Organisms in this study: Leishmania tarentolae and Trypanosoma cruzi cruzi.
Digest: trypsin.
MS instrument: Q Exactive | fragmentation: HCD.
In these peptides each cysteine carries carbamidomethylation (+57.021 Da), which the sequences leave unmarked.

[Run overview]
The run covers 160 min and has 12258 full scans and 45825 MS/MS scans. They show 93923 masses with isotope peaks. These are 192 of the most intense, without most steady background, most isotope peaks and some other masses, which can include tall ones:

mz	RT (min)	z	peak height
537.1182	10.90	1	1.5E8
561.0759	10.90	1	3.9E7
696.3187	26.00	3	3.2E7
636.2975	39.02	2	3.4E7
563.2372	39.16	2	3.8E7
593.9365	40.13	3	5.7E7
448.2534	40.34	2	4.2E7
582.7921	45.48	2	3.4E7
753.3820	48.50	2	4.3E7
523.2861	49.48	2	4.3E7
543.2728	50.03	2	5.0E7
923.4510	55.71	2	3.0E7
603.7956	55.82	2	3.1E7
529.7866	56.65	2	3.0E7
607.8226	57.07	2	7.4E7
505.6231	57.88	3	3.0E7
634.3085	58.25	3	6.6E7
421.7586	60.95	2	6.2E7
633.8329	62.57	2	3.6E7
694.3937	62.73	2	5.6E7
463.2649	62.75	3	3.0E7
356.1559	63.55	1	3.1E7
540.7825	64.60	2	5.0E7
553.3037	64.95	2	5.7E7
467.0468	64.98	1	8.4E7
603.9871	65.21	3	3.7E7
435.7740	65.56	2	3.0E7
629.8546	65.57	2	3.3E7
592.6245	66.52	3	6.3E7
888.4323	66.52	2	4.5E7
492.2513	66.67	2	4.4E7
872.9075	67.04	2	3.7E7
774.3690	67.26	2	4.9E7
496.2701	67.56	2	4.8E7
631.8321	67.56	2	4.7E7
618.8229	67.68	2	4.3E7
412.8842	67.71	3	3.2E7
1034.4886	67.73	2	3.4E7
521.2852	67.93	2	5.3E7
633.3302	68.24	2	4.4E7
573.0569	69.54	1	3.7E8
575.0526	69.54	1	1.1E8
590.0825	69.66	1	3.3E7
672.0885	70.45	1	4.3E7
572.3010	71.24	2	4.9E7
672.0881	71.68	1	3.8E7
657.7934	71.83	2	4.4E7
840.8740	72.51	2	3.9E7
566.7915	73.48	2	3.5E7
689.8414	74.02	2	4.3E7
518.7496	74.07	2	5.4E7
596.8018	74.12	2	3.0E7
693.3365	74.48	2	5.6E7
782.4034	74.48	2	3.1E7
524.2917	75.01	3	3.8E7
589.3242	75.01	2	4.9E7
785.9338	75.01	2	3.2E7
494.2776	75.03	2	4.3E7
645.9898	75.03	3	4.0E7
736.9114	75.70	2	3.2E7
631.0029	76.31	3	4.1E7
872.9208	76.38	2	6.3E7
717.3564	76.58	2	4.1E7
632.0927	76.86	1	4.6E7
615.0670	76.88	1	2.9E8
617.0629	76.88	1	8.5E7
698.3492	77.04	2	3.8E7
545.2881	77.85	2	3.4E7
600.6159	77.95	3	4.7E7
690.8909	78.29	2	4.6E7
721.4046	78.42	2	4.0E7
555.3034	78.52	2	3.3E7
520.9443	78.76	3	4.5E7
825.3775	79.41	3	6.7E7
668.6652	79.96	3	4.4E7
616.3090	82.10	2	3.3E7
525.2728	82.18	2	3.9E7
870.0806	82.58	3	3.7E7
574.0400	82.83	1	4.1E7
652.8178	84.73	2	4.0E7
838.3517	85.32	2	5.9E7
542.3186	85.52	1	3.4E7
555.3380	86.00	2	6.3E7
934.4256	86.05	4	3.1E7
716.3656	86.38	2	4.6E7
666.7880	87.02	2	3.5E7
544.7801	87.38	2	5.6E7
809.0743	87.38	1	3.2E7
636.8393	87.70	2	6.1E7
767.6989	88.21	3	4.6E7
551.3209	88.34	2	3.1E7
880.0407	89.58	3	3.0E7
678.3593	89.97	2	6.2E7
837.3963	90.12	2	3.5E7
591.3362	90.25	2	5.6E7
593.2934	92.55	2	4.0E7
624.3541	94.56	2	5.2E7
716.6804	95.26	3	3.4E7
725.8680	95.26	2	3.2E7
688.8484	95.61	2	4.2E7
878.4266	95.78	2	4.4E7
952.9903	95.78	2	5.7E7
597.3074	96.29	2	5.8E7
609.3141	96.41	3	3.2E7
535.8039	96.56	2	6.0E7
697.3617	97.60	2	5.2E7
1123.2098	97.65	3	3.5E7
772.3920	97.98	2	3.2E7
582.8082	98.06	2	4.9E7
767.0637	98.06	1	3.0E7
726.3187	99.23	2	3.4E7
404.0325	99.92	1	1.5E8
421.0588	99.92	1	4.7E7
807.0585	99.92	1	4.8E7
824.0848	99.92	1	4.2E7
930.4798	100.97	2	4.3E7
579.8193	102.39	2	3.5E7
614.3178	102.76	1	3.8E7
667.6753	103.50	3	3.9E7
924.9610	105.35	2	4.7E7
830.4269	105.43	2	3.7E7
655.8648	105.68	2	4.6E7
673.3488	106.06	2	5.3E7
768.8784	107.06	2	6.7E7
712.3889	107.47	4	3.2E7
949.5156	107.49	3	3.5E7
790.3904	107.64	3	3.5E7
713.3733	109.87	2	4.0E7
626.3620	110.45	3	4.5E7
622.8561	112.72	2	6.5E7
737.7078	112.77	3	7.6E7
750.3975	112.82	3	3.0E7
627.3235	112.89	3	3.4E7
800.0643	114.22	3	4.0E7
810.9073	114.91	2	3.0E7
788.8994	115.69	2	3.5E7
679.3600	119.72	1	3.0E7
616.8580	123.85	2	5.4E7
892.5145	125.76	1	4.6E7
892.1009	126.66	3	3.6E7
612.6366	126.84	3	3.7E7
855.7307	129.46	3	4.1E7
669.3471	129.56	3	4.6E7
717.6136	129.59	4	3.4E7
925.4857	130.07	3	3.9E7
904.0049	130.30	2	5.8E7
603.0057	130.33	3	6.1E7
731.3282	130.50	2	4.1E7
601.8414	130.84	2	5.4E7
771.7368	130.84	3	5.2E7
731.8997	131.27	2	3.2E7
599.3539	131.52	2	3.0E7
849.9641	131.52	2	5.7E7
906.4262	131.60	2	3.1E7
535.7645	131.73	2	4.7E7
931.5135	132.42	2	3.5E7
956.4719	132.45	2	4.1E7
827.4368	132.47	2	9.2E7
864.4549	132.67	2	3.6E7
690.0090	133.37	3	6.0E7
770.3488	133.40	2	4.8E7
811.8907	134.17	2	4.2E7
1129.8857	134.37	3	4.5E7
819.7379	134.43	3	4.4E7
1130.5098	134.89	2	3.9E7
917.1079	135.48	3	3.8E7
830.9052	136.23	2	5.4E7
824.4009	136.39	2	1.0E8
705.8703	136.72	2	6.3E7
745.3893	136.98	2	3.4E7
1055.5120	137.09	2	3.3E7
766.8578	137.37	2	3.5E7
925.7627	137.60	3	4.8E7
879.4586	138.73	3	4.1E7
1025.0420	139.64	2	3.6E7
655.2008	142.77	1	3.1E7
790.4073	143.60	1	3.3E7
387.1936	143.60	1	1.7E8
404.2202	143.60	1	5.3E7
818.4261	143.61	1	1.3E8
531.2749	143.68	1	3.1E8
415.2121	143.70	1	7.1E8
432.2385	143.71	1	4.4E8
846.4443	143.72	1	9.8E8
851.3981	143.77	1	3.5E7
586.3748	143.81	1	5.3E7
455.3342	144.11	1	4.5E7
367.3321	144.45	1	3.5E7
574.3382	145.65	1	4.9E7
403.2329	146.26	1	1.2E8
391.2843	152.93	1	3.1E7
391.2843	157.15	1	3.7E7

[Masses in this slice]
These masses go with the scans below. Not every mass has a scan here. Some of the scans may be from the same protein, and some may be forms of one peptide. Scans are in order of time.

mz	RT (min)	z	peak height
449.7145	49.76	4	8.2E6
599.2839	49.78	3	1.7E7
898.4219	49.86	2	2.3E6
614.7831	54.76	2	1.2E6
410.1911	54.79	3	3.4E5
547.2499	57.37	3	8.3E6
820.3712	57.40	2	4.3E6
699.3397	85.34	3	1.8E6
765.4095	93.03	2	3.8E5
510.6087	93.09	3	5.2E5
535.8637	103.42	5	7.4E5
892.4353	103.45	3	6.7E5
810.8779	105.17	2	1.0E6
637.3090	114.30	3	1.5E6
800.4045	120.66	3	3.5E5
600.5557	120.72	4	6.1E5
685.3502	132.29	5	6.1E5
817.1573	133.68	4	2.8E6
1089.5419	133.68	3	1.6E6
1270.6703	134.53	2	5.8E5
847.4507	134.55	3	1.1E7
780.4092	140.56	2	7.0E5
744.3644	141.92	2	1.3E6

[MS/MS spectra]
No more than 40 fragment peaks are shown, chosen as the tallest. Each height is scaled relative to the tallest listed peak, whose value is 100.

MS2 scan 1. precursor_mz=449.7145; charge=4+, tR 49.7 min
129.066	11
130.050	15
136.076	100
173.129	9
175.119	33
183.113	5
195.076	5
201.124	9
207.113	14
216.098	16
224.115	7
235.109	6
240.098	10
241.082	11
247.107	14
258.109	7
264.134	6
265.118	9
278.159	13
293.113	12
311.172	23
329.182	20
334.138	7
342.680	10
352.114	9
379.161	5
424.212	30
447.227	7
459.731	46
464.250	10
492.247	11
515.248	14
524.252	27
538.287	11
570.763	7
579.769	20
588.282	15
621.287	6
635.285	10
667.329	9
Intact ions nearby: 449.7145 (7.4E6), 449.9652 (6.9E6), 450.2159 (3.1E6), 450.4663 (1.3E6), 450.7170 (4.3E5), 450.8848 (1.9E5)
Proposed sequence: LSQYEQEAYESHRR, probability 99%
Source protein: Ubiquitin-like domain-containing protein (LtaPh_2522800, A0A640KJV3)
Peak annotations: {"136.076": "immonium Y", "173.129": "a(2)", "175.119": "y(1)", "183.113": "b(2)-H2O", "201.124": "b(2)", "207.113": "int AY-CO", "216.098": "int SQ", "235.109": "int AY", "240.098": "int EQ-H2O", "258.109": "int EQ", "265.118": "int YE-CO", "278.159": "y(4)^2+", "293.113": "int YE", "311.172": "b(3)-H2O", "329.182": "b(3)", "342.680": "y(5)^2+", "379.161": "int SQY", "424.212": "y(6)^2+", "459.731": "y(7)^2+", "464.250": "a(4)", "492.247": "b(4)", "515.248": "y(8)-H2O^2+", "524.252": "y(8)^2+", "538.287": "y(4)-NH3", "579.769": "y(9)-NH3^2+", "588.282": "y(9)^2+", "621.287": "b(5)", "667.329": "y(5)-NH3"}

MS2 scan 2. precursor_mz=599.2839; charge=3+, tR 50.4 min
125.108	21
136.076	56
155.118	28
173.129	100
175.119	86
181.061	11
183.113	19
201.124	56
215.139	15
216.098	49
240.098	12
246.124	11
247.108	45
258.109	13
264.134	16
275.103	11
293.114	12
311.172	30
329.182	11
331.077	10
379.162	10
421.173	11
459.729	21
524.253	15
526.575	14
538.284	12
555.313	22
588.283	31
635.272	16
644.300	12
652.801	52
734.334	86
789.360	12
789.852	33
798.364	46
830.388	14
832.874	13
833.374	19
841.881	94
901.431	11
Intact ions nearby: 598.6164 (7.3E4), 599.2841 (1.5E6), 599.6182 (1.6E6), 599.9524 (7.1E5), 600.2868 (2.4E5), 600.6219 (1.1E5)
The same neutral mass as scan 1, at another charge. The peaks in common include scan 1's b(2), b(3), y(1), y(7)^2+, y(8)^2+ and y(9)^2+.
Proposed sequence: LSQYEQEAYESHRR, probability 99%
Source protein: Ubiquitin-like domain-containing protein (LtaPh_2522800, A0A640KJV3)
Peak annotations: {"136.076": "immonium Y", "173.129": "a(2)", "175.119": "y(1)", "183.113": "b(2)-H2O", "201.124": "b(2)", "216.098": "int SQ", "240.098": "int EQ-H2O", "258.109": "int EQ", "275.103": "int YE-H2O", "293.114": "int YE", "311.172": "b(3)-H2O", "329.182": "b(3)", "379.162": "int SQY", "421.173": "int QYE", "459.729": "y(7)^2+", "524.253": "y(8)^2+", "538.284": "y(4)-NH3", "555.313": "y(4)", "588.283": "y(9)^2+", "652.801": "y(10)^2+", "734.334": "y(11)^2+", "789.360": "y(12)-H2O^2+", "789.852": "y(12)-NH3^2+", "798.364": "y(12)^2+", "830.388": "y(6)-NH3", "832.874": "y(13)-H2O^2+", "833.374": "y(13)-NH3^2+", "841.881": "y(13)^2+", "901.431": "y(7)-NH3"}

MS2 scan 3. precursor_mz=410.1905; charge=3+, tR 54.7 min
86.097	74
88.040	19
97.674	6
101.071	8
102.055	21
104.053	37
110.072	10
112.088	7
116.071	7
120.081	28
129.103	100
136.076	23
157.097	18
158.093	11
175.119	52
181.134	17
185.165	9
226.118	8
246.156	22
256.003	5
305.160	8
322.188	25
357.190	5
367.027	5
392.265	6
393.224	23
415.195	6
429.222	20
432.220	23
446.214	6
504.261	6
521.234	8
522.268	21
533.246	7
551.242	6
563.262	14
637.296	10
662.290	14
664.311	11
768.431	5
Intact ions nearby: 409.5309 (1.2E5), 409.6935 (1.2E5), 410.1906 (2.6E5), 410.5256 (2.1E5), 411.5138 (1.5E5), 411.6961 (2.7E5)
Proposed sequence: DKYNADEAFR, probability 98%
Source protein: Uncharacterized protein (LtaPh_3315600, A0A640KQV2)
Peak annotations: {"88.040": "a(1)", "102.055": "immonium E", "112.088": "immonium R-NH3", "120.081": "immonium F", "136.076": "immonium Y", "158.093": "y(1)-NH3", "175.119": "y(1)", "226.118": "b(2)-H2O", "305.160": "y(2)-NH3", "322.188": "y(2)", "393.224": "y(3)", "504.261": "y(4)-H2O", "521.234": "b(4)", "522.268": "y(4)", "637.296": "y(5)"}

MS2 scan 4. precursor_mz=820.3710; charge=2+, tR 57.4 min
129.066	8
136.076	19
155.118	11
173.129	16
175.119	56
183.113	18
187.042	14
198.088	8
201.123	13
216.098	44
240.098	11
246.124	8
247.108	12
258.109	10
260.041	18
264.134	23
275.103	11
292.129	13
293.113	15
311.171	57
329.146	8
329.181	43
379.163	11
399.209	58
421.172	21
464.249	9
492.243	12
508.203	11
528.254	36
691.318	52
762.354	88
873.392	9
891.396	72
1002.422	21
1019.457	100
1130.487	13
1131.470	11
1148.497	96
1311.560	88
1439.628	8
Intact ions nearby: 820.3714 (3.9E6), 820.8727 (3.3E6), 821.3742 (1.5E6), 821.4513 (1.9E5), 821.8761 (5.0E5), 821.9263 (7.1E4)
Compared with scan 1, the neutral mass is about 156.10 Da lighter. Shared peaks include that scan's b(2), b(3), b(4) and y(1).
Proposed sequence: LSQYEQEAYESHR, probability 99%
Source protein: Ubiquitin-like domain-containing protein (LtaPh_2522800, A0A640KJV3)
Peak annotations: {"136.076": "immonium Y", "173.129": "a(2)", "175.119": "y(1)", "183.113": "b(2)-H2O", "198.088": "int SQ-H2O", "201.123": "b(2)", "216.098": "int SQ", "240.098": "int EQ-H2O", "258.109": "int EQ", "264.134": "int QY-CO", "275.103": "int YE-H2O", "292.129": "int QY", "293.113": "int YE", "311.171": "b(3)-H2O", "329.146": "int QEA", "329.181": "b(3)", "379.163": "int SQY", "399.209": "y(3)", "421.172": "int QYE", "464.249": "a(4)", "492.243": "b(4)", "508.203": "int SQYE", "528.254": "y(4)", "691.318": "y(5)", "762.354": "y(6)", "873.392": "y(7)-H2O", "891.396": "y(7)", "1002.422": "y(8)-NH3", "1019.457": "y(8)", "1130.487": "y(9)-H2O", "1131.470": "y(9)-NH3", "1148.497": "y(9)", "1311.560": "y(10)", "1439.628": "y(11)"}

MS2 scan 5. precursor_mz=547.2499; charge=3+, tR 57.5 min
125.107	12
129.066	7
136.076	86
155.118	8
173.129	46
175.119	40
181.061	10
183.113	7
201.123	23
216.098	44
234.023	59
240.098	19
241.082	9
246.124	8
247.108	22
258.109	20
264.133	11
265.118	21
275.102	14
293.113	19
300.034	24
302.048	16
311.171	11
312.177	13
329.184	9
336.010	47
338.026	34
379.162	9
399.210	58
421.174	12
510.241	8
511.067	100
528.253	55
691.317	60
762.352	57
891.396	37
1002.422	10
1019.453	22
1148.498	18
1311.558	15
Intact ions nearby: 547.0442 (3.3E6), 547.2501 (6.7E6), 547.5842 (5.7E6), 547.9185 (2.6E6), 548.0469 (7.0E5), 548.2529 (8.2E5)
The same neutral mass as scan 4, in a different charge state and at about the same time. Shared peaks include scan 4's y(3), y(4), y(5), y(6), y(7), y(8), y(9) and y(10).
Proposed sequence: LSQYEQEAYESHR, probability 99%
Source protein: Ubiquitin-like domain-containing protein (LtaPh_2522800, A0A640KJV3)
Peak annotations: {"136.076": "immonium Y", "173.129": "a(2)", "175.119": "y(1)", "183.113": "b(2)-H2O", "201.123": "b(2)", "216.098": "int SQ", "240.098": "int EQ-H2O", "258.109": "int EQ", "265.118": "int YE-CO", "275.102": "int YE-H2O", "293.113": "int YE", "311.171": "b(3)-H2O", "312.177": "y(2)", "329.184": "b(3)", "379.162": "int SQY", "399.210": "y(3)", "421.174": "int QYE", "510.241": "y(4)-H2O", "528.253": "y(4)", "691.317": "y(5)", "762.352": "y(6)", "891.396": "y(7)", "1002.422": "y(8)-NH3", "1019.453": "y(8)", "1148.498": "y(9)", "1311.558": "y(10)"}

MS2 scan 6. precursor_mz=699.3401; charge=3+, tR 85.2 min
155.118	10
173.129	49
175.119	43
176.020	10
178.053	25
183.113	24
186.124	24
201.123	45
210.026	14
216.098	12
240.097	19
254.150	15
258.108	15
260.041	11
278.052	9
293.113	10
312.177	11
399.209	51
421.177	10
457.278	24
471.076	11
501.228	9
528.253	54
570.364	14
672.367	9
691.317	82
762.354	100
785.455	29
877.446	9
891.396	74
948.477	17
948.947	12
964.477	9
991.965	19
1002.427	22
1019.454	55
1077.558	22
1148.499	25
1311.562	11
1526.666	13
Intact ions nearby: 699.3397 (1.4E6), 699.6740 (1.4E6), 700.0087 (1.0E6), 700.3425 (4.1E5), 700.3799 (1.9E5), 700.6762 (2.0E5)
Relative to scan 5, the neutral mass is about 456.27 Da heavier. Recurring here: that scan's y(3), y(4), y(5), y(6), y(7), y(8), y(9) and y(10). Moved by the same mass: that scan's b(3) to 785.455 (b(8) here).
Proposed sequence: LSAGKLSQYEQEAYESHR, probability 99%
Source protein: Ubiquitin-like domain-containing protein (LtaPh_2522800, A0A640KJV3)
Peak annotations: {"173.129": "a(2)", "175.119": "y(1)", "183.113": "b(2)-H2O", "186.124": "int GK", "201.123": "b(2)", "216.098": "int SQ", "240.097": "int EQ-H2O", "254.150": "b(3)-H2O", "258.108": "int EQ", "293.113": "int YE", "312.177": "y(2)", "399.209": "y(3)", "457.278": "b(5)", "501.228": "y(8)-H2O^2+", "528.253": "y(4)", "570.364": "b(6)", "691.317": "y(5)", "762.354": "y(6)", "785.455": "b(8)", "891.396": "y(7)", "991.965": "y(17)^2+", "1002.427": "y(8)-NH3", "1019.454": "y(8)", "1077.558": "b(10)", "1148.499": "y(9)", "1311.562": "y(10)", "1526.666": "y(12)"}

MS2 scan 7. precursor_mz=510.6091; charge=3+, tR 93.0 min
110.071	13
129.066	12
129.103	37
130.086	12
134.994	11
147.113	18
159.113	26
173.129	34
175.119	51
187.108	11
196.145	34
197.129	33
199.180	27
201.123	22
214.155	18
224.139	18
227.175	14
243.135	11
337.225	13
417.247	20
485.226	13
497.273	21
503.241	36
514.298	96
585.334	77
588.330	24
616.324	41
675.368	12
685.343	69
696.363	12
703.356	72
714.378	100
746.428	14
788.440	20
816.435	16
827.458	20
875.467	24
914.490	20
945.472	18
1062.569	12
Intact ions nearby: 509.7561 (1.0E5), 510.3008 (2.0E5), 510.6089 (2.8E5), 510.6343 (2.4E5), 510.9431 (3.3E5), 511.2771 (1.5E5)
Proposed sequence: RGMGTLSIEAPLER, probability 99%
Source protein: Uncharacterized protein (LtaPh_3315600, A0A640KQV2)
Peak annotations: {"173.129": "int LS-CO", "175.119": "y(1)", "201.123": "int LS", "243.135": "int IE", "417.247": "y(3)", "485.226": "b(5)-H2O", "497.273": "y(4)-NH3", "503.241": "b(5)", "514.298": "y(4)", "585.334": "y(5)", "588.330": "a(6)", "616.324": "b(6)", "685.343": "b(7)-H2O", "696.363": "y(6)-H2O", "703.356": "b(7)", "714.378": "y(6)", "788.440": "a(8)", "816.435": "b(8)", "827.458": "y(7)", "914.490": "y(8)", "945.472": "b(9)"}

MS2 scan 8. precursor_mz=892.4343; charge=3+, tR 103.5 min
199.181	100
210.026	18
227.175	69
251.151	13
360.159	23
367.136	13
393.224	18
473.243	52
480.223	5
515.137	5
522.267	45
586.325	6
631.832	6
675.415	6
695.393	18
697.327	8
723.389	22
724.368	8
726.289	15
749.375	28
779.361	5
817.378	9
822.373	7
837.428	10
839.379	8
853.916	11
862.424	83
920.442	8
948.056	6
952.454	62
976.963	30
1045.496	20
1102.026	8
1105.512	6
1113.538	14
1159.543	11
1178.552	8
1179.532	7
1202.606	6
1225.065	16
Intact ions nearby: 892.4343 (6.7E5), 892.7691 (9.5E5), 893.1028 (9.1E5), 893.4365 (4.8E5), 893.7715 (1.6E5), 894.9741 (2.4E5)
Proposed sequence: LIMDLHNDPELRDKYNADEAFR, probability 99%
Source protein: Uncharacterized protein (LtaPh_3315600, A0A640KQV2)
Peak annotations: {"199.181": "a(2)", "227.175": "b(2)", "251.151": "int LH", "360.159": "int IMD", "367.136": "int HND", "393.224": "y(3)", "473.243": "b(4)", "480.223": "int DLHN", "522.267": "y(4)", "586.325": "b(5)", "695.393": "a(6)", "723.389": "b(6)", "724.368": "b(12)^2+", "749.375": "y(12)^2+", "822.373": "y(7)", "837.428": "b(7)", "853.916": "y(14)-NH3^2+", "862.424": "y(14)^2+", "952.454": "b(8)", "976.963": "y(16)^2+", "1045.496": "y(17)^2+", "1102.026": "y(18)^2+", "1113.538": "y(9)", "1159.543": "y(19)^2+", "1178.552": "b(10)", "1225.065": "y(20)^2+"}

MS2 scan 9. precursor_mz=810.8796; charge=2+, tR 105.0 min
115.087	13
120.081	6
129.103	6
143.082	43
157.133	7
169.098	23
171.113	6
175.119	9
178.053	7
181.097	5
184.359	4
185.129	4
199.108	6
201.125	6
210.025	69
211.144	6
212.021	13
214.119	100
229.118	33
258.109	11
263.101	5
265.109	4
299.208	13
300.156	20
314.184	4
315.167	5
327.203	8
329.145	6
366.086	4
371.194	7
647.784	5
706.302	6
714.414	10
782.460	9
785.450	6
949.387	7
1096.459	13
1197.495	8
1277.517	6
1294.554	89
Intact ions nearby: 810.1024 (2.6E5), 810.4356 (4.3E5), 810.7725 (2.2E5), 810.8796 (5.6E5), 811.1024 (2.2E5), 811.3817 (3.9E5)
Proposed sequence: not identified

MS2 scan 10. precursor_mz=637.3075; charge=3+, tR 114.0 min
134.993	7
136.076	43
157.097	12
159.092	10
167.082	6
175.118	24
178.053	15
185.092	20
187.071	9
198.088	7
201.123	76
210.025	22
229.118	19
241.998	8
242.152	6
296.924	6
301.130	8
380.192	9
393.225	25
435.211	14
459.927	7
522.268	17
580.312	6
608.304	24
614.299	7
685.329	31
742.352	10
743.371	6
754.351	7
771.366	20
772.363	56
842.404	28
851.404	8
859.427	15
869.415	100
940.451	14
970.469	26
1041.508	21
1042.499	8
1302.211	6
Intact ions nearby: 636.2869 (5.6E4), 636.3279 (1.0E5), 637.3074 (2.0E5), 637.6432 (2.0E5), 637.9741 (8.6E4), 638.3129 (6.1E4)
Proposed sequence: DLELHYAQAPSYEAFR, probability 99%
Source protein: Uncharacterized protein (LtaPh_3315600, A0A640KQV2)
Peak annotations: {"136.076": "immonium Y", "157.097": "int PS-CO", "167.082": "int PS-H2O", "175.118": "y(1)", "185.092": "int PS", "201.123": "a(2)", "229.118": "b(2)", "301.130": "int HY", "380.192": "int ELH", "393.225": "y(3)", "435.211": "y(7)^2+", "522.268": "y(4)", "580.312": "a(5)", "608.304": "b(5)", "685.329": "y(5)", "743.371": "a(6)", "754.351": "y(6)-H2O", "771.366": "b(6)", "772.363": "y(6)", "842.404": "b(7)", "851.404": "y(7)-H2O", "869.415": "y(7)", "940.451": "y(8)", "970.469": "b(8)", "1041.508": "b(9)"}

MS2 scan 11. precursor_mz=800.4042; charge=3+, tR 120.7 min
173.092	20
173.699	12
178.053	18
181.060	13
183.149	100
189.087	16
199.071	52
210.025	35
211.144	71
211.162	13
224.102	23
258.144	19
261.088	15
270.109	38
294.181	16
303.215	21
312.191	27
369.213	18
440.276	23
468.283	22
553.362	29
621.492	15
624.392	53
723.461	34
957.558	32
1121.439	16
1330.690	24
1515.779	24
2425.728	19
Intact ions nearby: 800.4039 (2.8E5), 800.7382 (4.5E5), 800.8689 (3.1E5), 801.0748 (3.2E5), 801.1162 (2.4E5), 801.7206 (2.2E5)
Proposed sequence: ESAPLTGVEGEGWEAYVALHRK, probability 90%
Source protein: Uncharacterized protein (LtaPh_3315600, A0A640KQV2)
Peak annotations: {"189.087": "a(2)", "199.071": "b(2)-H2O", "258.144": "int TGV", "270.109": "b(3)-H2O", "294.181": "int PLT-H2O", "303.215": "y(2)", "312.191": "int PLT", "369.213": "int SAPL", "440.276": "y(3)", "468.283": "int PLTGV", "553.362": "y(4)", "624.392": "y(5)", "723.461": "y(6)", "957.558": "y(8)", "1515.779": "y(13)"}

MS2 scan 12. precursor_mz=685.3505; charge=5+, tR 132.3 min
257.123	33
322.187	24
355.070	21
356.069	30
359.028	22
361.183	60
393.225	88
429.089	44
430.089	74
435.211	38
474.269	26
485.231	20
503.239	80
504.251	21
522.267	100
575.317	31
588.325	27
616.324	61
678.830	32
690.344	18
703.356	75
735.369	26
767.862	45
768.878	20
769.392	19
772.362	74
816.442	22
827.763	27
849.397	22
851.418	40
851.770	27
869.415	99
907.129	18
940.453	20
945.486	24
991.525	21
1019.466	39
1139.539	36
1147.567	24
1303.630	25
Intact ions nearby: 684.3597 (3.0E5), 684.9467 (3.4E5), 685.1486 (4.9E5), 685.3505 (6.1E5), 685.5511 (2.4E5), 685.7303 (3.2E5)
Proposed sequence: RGMGTLSIEAPLERDLELHYAQAPSYEAFR with an M+2 precursor, probability 90%
Source protein: Uncharacterized protein (LtaPh_3315600, A0A640KQV2)
Peak annotations: {"322.187": "y(2)", "393.225": "y(3)", "435.211": "y(7)^2+", "485.231": "b(5)-H2O", "503.239": "b(5)", "522.267": "y(4)", "588.325": "a(6)", "616.324": "b(6)", "703.356": "b(7)", "772.362": "y(6)", "816.442": "b(8)", "827.763": "b(22)^3+", "869.415": "y(7)", "940.453": "y(8)", "945.486": "b(9)", "991.525": "b(18)^2+", "1139.539": "y(10)"}

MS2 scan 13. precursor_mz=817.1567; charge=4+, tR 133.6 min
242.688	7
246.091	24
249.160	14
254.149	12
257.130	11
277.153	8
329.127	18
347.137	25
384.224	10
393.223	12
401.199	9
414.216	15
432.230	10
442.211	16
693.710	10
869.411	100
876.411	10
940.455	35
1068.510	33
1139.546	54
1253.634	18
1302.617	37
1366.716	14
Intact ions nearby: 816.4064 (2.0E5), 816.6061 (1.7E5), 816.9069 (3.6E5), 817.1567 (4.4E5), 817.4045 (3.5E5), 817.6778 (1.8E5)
Proposed sequence: GMGTLSIEAPLERDLELHYAQAPSYEAFR with an M+1 precursor, probability 90%
Source protein: Uncharacterized protein (LtaPh_3315600, A0A640KQV2)
Peak annotations: {"246.091": "b(3)", "329.127": "b(4)-H2O", "347.137": "b(4)", "393.223": "y(3)", "401.199": "int SIEA", "414.216": "int LHY", "442.211": "b(5)-H2O", "869.411": "y(7)", "940.455": "y(8)", "1068.510": "y(9)", "1139.546": "y(10)", "1302.617": "y(11)"}

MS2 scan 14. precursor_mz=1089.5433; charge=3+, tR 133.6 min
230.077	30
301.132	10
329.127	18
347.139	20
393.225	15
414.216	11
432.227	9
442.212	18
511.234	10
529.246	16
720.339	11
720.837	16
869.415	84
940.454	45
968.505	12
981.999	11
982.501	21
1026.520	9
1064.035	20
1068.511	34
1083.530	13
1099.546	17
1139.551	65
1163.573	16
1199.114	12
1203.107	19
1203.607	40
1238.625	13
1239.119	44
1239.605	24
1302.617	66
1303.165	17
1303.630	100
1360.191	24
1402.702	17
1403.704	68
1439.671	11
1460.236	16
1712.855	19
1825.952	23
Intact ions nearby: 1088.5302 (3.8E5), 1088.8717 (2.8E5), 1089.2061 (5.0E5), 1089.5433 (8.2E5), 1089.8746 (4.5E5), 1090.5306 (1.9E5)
Proposed sequence: GMGTLSIEAPLERDLELHYAQAPSYEAFR with an M+2 precursor, probability 90%
Source protein: Uncharacterized protein (LtaPh_3315600, A0A640KQV2)
Peak annotations: {"301.132": "int HY", "329.127": "b(4)-H2O", "347.139": "b(4)", "393.225": "y(3)", "414.216": "int LHY", "442.212": "b(5)-H2O", "529.246": "b(6)-H2O", "720.339": "y(12)^2+", "720.837": "y(12)^2+ M+1", "869.415": "y(7)", "940.454": "y(8)", "981.999": "b(18)^2+", "982.501": "b(18)^2+ M+1", "1068.511": "y(9)", "1139.551": "y(10)", "1203.107": "y(20)^2+", "1203.607": "y(20)^2+ M+1", "1238.625": "y(21)^2+", "1239.119": "y(21)^2+ M+1", "1302.617": "y(11)", "1303.630": "y(11) M+1", "1439.671": "y(12)", "1712.855": "b(16)", "1825.952": "b(17)"}

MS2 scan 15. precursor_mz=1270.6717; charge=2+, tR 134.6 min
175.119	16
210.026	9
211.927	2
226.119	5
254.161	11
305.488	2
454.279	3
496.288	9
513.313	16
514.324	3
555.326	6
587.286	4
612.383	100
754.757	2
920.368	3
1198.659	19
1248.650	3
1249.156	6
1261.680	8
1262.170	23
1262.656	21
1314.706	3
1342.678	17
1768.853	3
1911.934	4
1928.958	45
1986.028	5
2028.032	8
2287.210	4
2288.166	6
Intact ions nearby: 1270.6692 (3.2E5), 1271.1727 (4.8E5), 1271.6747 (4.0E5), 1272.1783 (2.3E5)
Proposed sequence: RPSLTPPLMGYEPGFGLDVPQLR, probability 90%
Source protein: Uncharacterized protein (LtaPh_3315600, A0A640KQV2)
Peak annotations: {"175.119": "y(1)", "226.119": "int PQ", "254.161": "b(2)", "454.279": "b(4)", "496.288": "y(4)-NH3", "513.313": "y(4)", "555.326": "b(5)", "587.286": "int PGFGLD", "612.383": "y(5)", "1198.659": "y(11)", "1261.680": "parent-H2O^2+", "1262.170": "parent-NH3^2+", "1342.678": "b(12)", "1911.934": "b(18)-NH3", "1928.958": "b(18)", "1986.028": "y(18)", "2028.032": "b(19)"}

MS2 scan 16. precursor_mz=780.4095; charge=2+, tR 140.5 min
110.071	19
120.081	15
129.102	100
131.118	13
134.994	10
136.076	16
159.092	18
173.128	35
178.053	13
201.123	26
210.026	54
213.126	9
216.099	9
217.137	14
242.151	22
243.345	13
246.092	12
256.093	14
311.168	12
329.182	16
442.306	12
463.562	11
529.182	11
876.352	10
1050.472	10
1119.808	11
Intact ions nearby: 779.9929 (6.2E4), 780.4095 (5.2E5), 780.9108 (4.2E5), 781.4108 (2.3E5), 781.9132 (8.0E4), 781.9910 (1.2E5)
Proposed sequence: no reliable match

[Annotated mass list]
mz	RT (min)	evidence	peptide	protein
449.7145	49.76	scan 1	LSQYEQEAYESHRR	Ubiquitin-like domain-containing protein (A0A640KJV3)
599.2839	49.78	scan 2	LSQYEQEAYESHRR	Ubiquitin-like domain-containing protein (A0A640KJV3)
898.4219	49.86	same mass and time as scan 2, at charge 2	LSQYEQEAYESHRR	Ubiquitin-like domain-containing protein (A0A640KJV3)
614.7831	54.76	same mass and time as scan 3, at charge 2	DKYNADEAFR	Uncharacterized protein (A0A640KQV2)
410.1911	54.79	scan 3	DKYNADEAFR	Uncharacterized protein (A0A640KQV2)
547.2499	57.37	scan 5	LSQYEQEAYESHR	Ubiquitin-like domain-containing protein (A0A640KJV3)
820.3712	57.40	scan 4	LSQYEQEAYESHR	Ubiquitin-like domain-containing protein (A0A640KJV3)
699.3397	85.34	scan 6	LSAGKLSQYEQEAYESHR	Ubiquitin-like domain-containing protein (A0A640KJV3)
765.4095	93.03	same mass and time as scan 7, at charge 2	RGMGTLSIEAPLER	Uncharacterized protein (A0A640KQV2)
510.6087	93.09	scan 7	RGMGTLSIEAPLER	Uncharacterized protein (A0A640KQV2)
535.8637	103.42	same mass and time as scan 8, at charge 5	LIMDLHNDPELRDKYNADEAFR	Uncharacterized protein (A0A640KQV2)
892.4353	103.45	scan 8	LIMDLHNDPELRDKYNADEAFR	Uncharacterized protein (A0A640KQV2)
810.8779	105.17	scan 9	unlabelled	-
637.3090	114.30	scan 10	DLELHYAQAPSYEAFR	Uncharacterized protein (A0A640KQV2)
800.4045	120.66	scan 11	ESAPLTGVEGEGWEAYVALHRK	Uncharacterized protein (A0A640KQV2)
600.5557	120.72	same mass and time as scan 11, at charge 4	ESAPLTGVEGEGWEAYVALHRK	Uncharacterized protein (A0A640KQV2)
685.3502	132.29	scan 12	RGMGTLSIEAPLERDLELHYAQAPSYEAFR with an M+2 precursor	Uncharacterized protein (A0A640KQV2)
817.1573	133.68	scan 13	GMGTLSIEAPLERDLELHYAQAPSYEAFR with an M+1 precursor	Uncharacterized protein (A0A640KQV2)
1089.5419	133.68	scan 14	GMGTLSIEAPLERDLELHYAQAPSYEAFR with an M+2 precursor	Uncharacterized protein (A0A640KQV2)
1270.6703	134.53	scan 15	RPSLTPPLMGYEPGFGLDVPQLR	Uncharacterized protein (A0A640KQV2)
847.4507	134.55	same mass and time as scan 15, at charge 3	RPSLTPPLMGYEPGFGLDVPQLR	Uncharacterized protein (A0A640KQV2)
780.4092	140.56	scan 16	unlabelled	-
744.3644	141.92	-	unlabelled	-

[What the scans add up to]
- Scans 1, 2, 4, 5 and 6: 3 peptides of Ubiquitin-like domain-containing protein (LtaPh_2522800, A0A640KJV3). These scans cover residues 17-35 of its 236 residues.
- Scans 3, 7, 8, 10, 11, 12, 13, 14 and 15: 8 peptides of Uncharacterized protein (LtaPh_3315600, A0A640KQV2). These scans cover residues 130-152, 206-227, 234-255 and 262-291 of its 293 residues.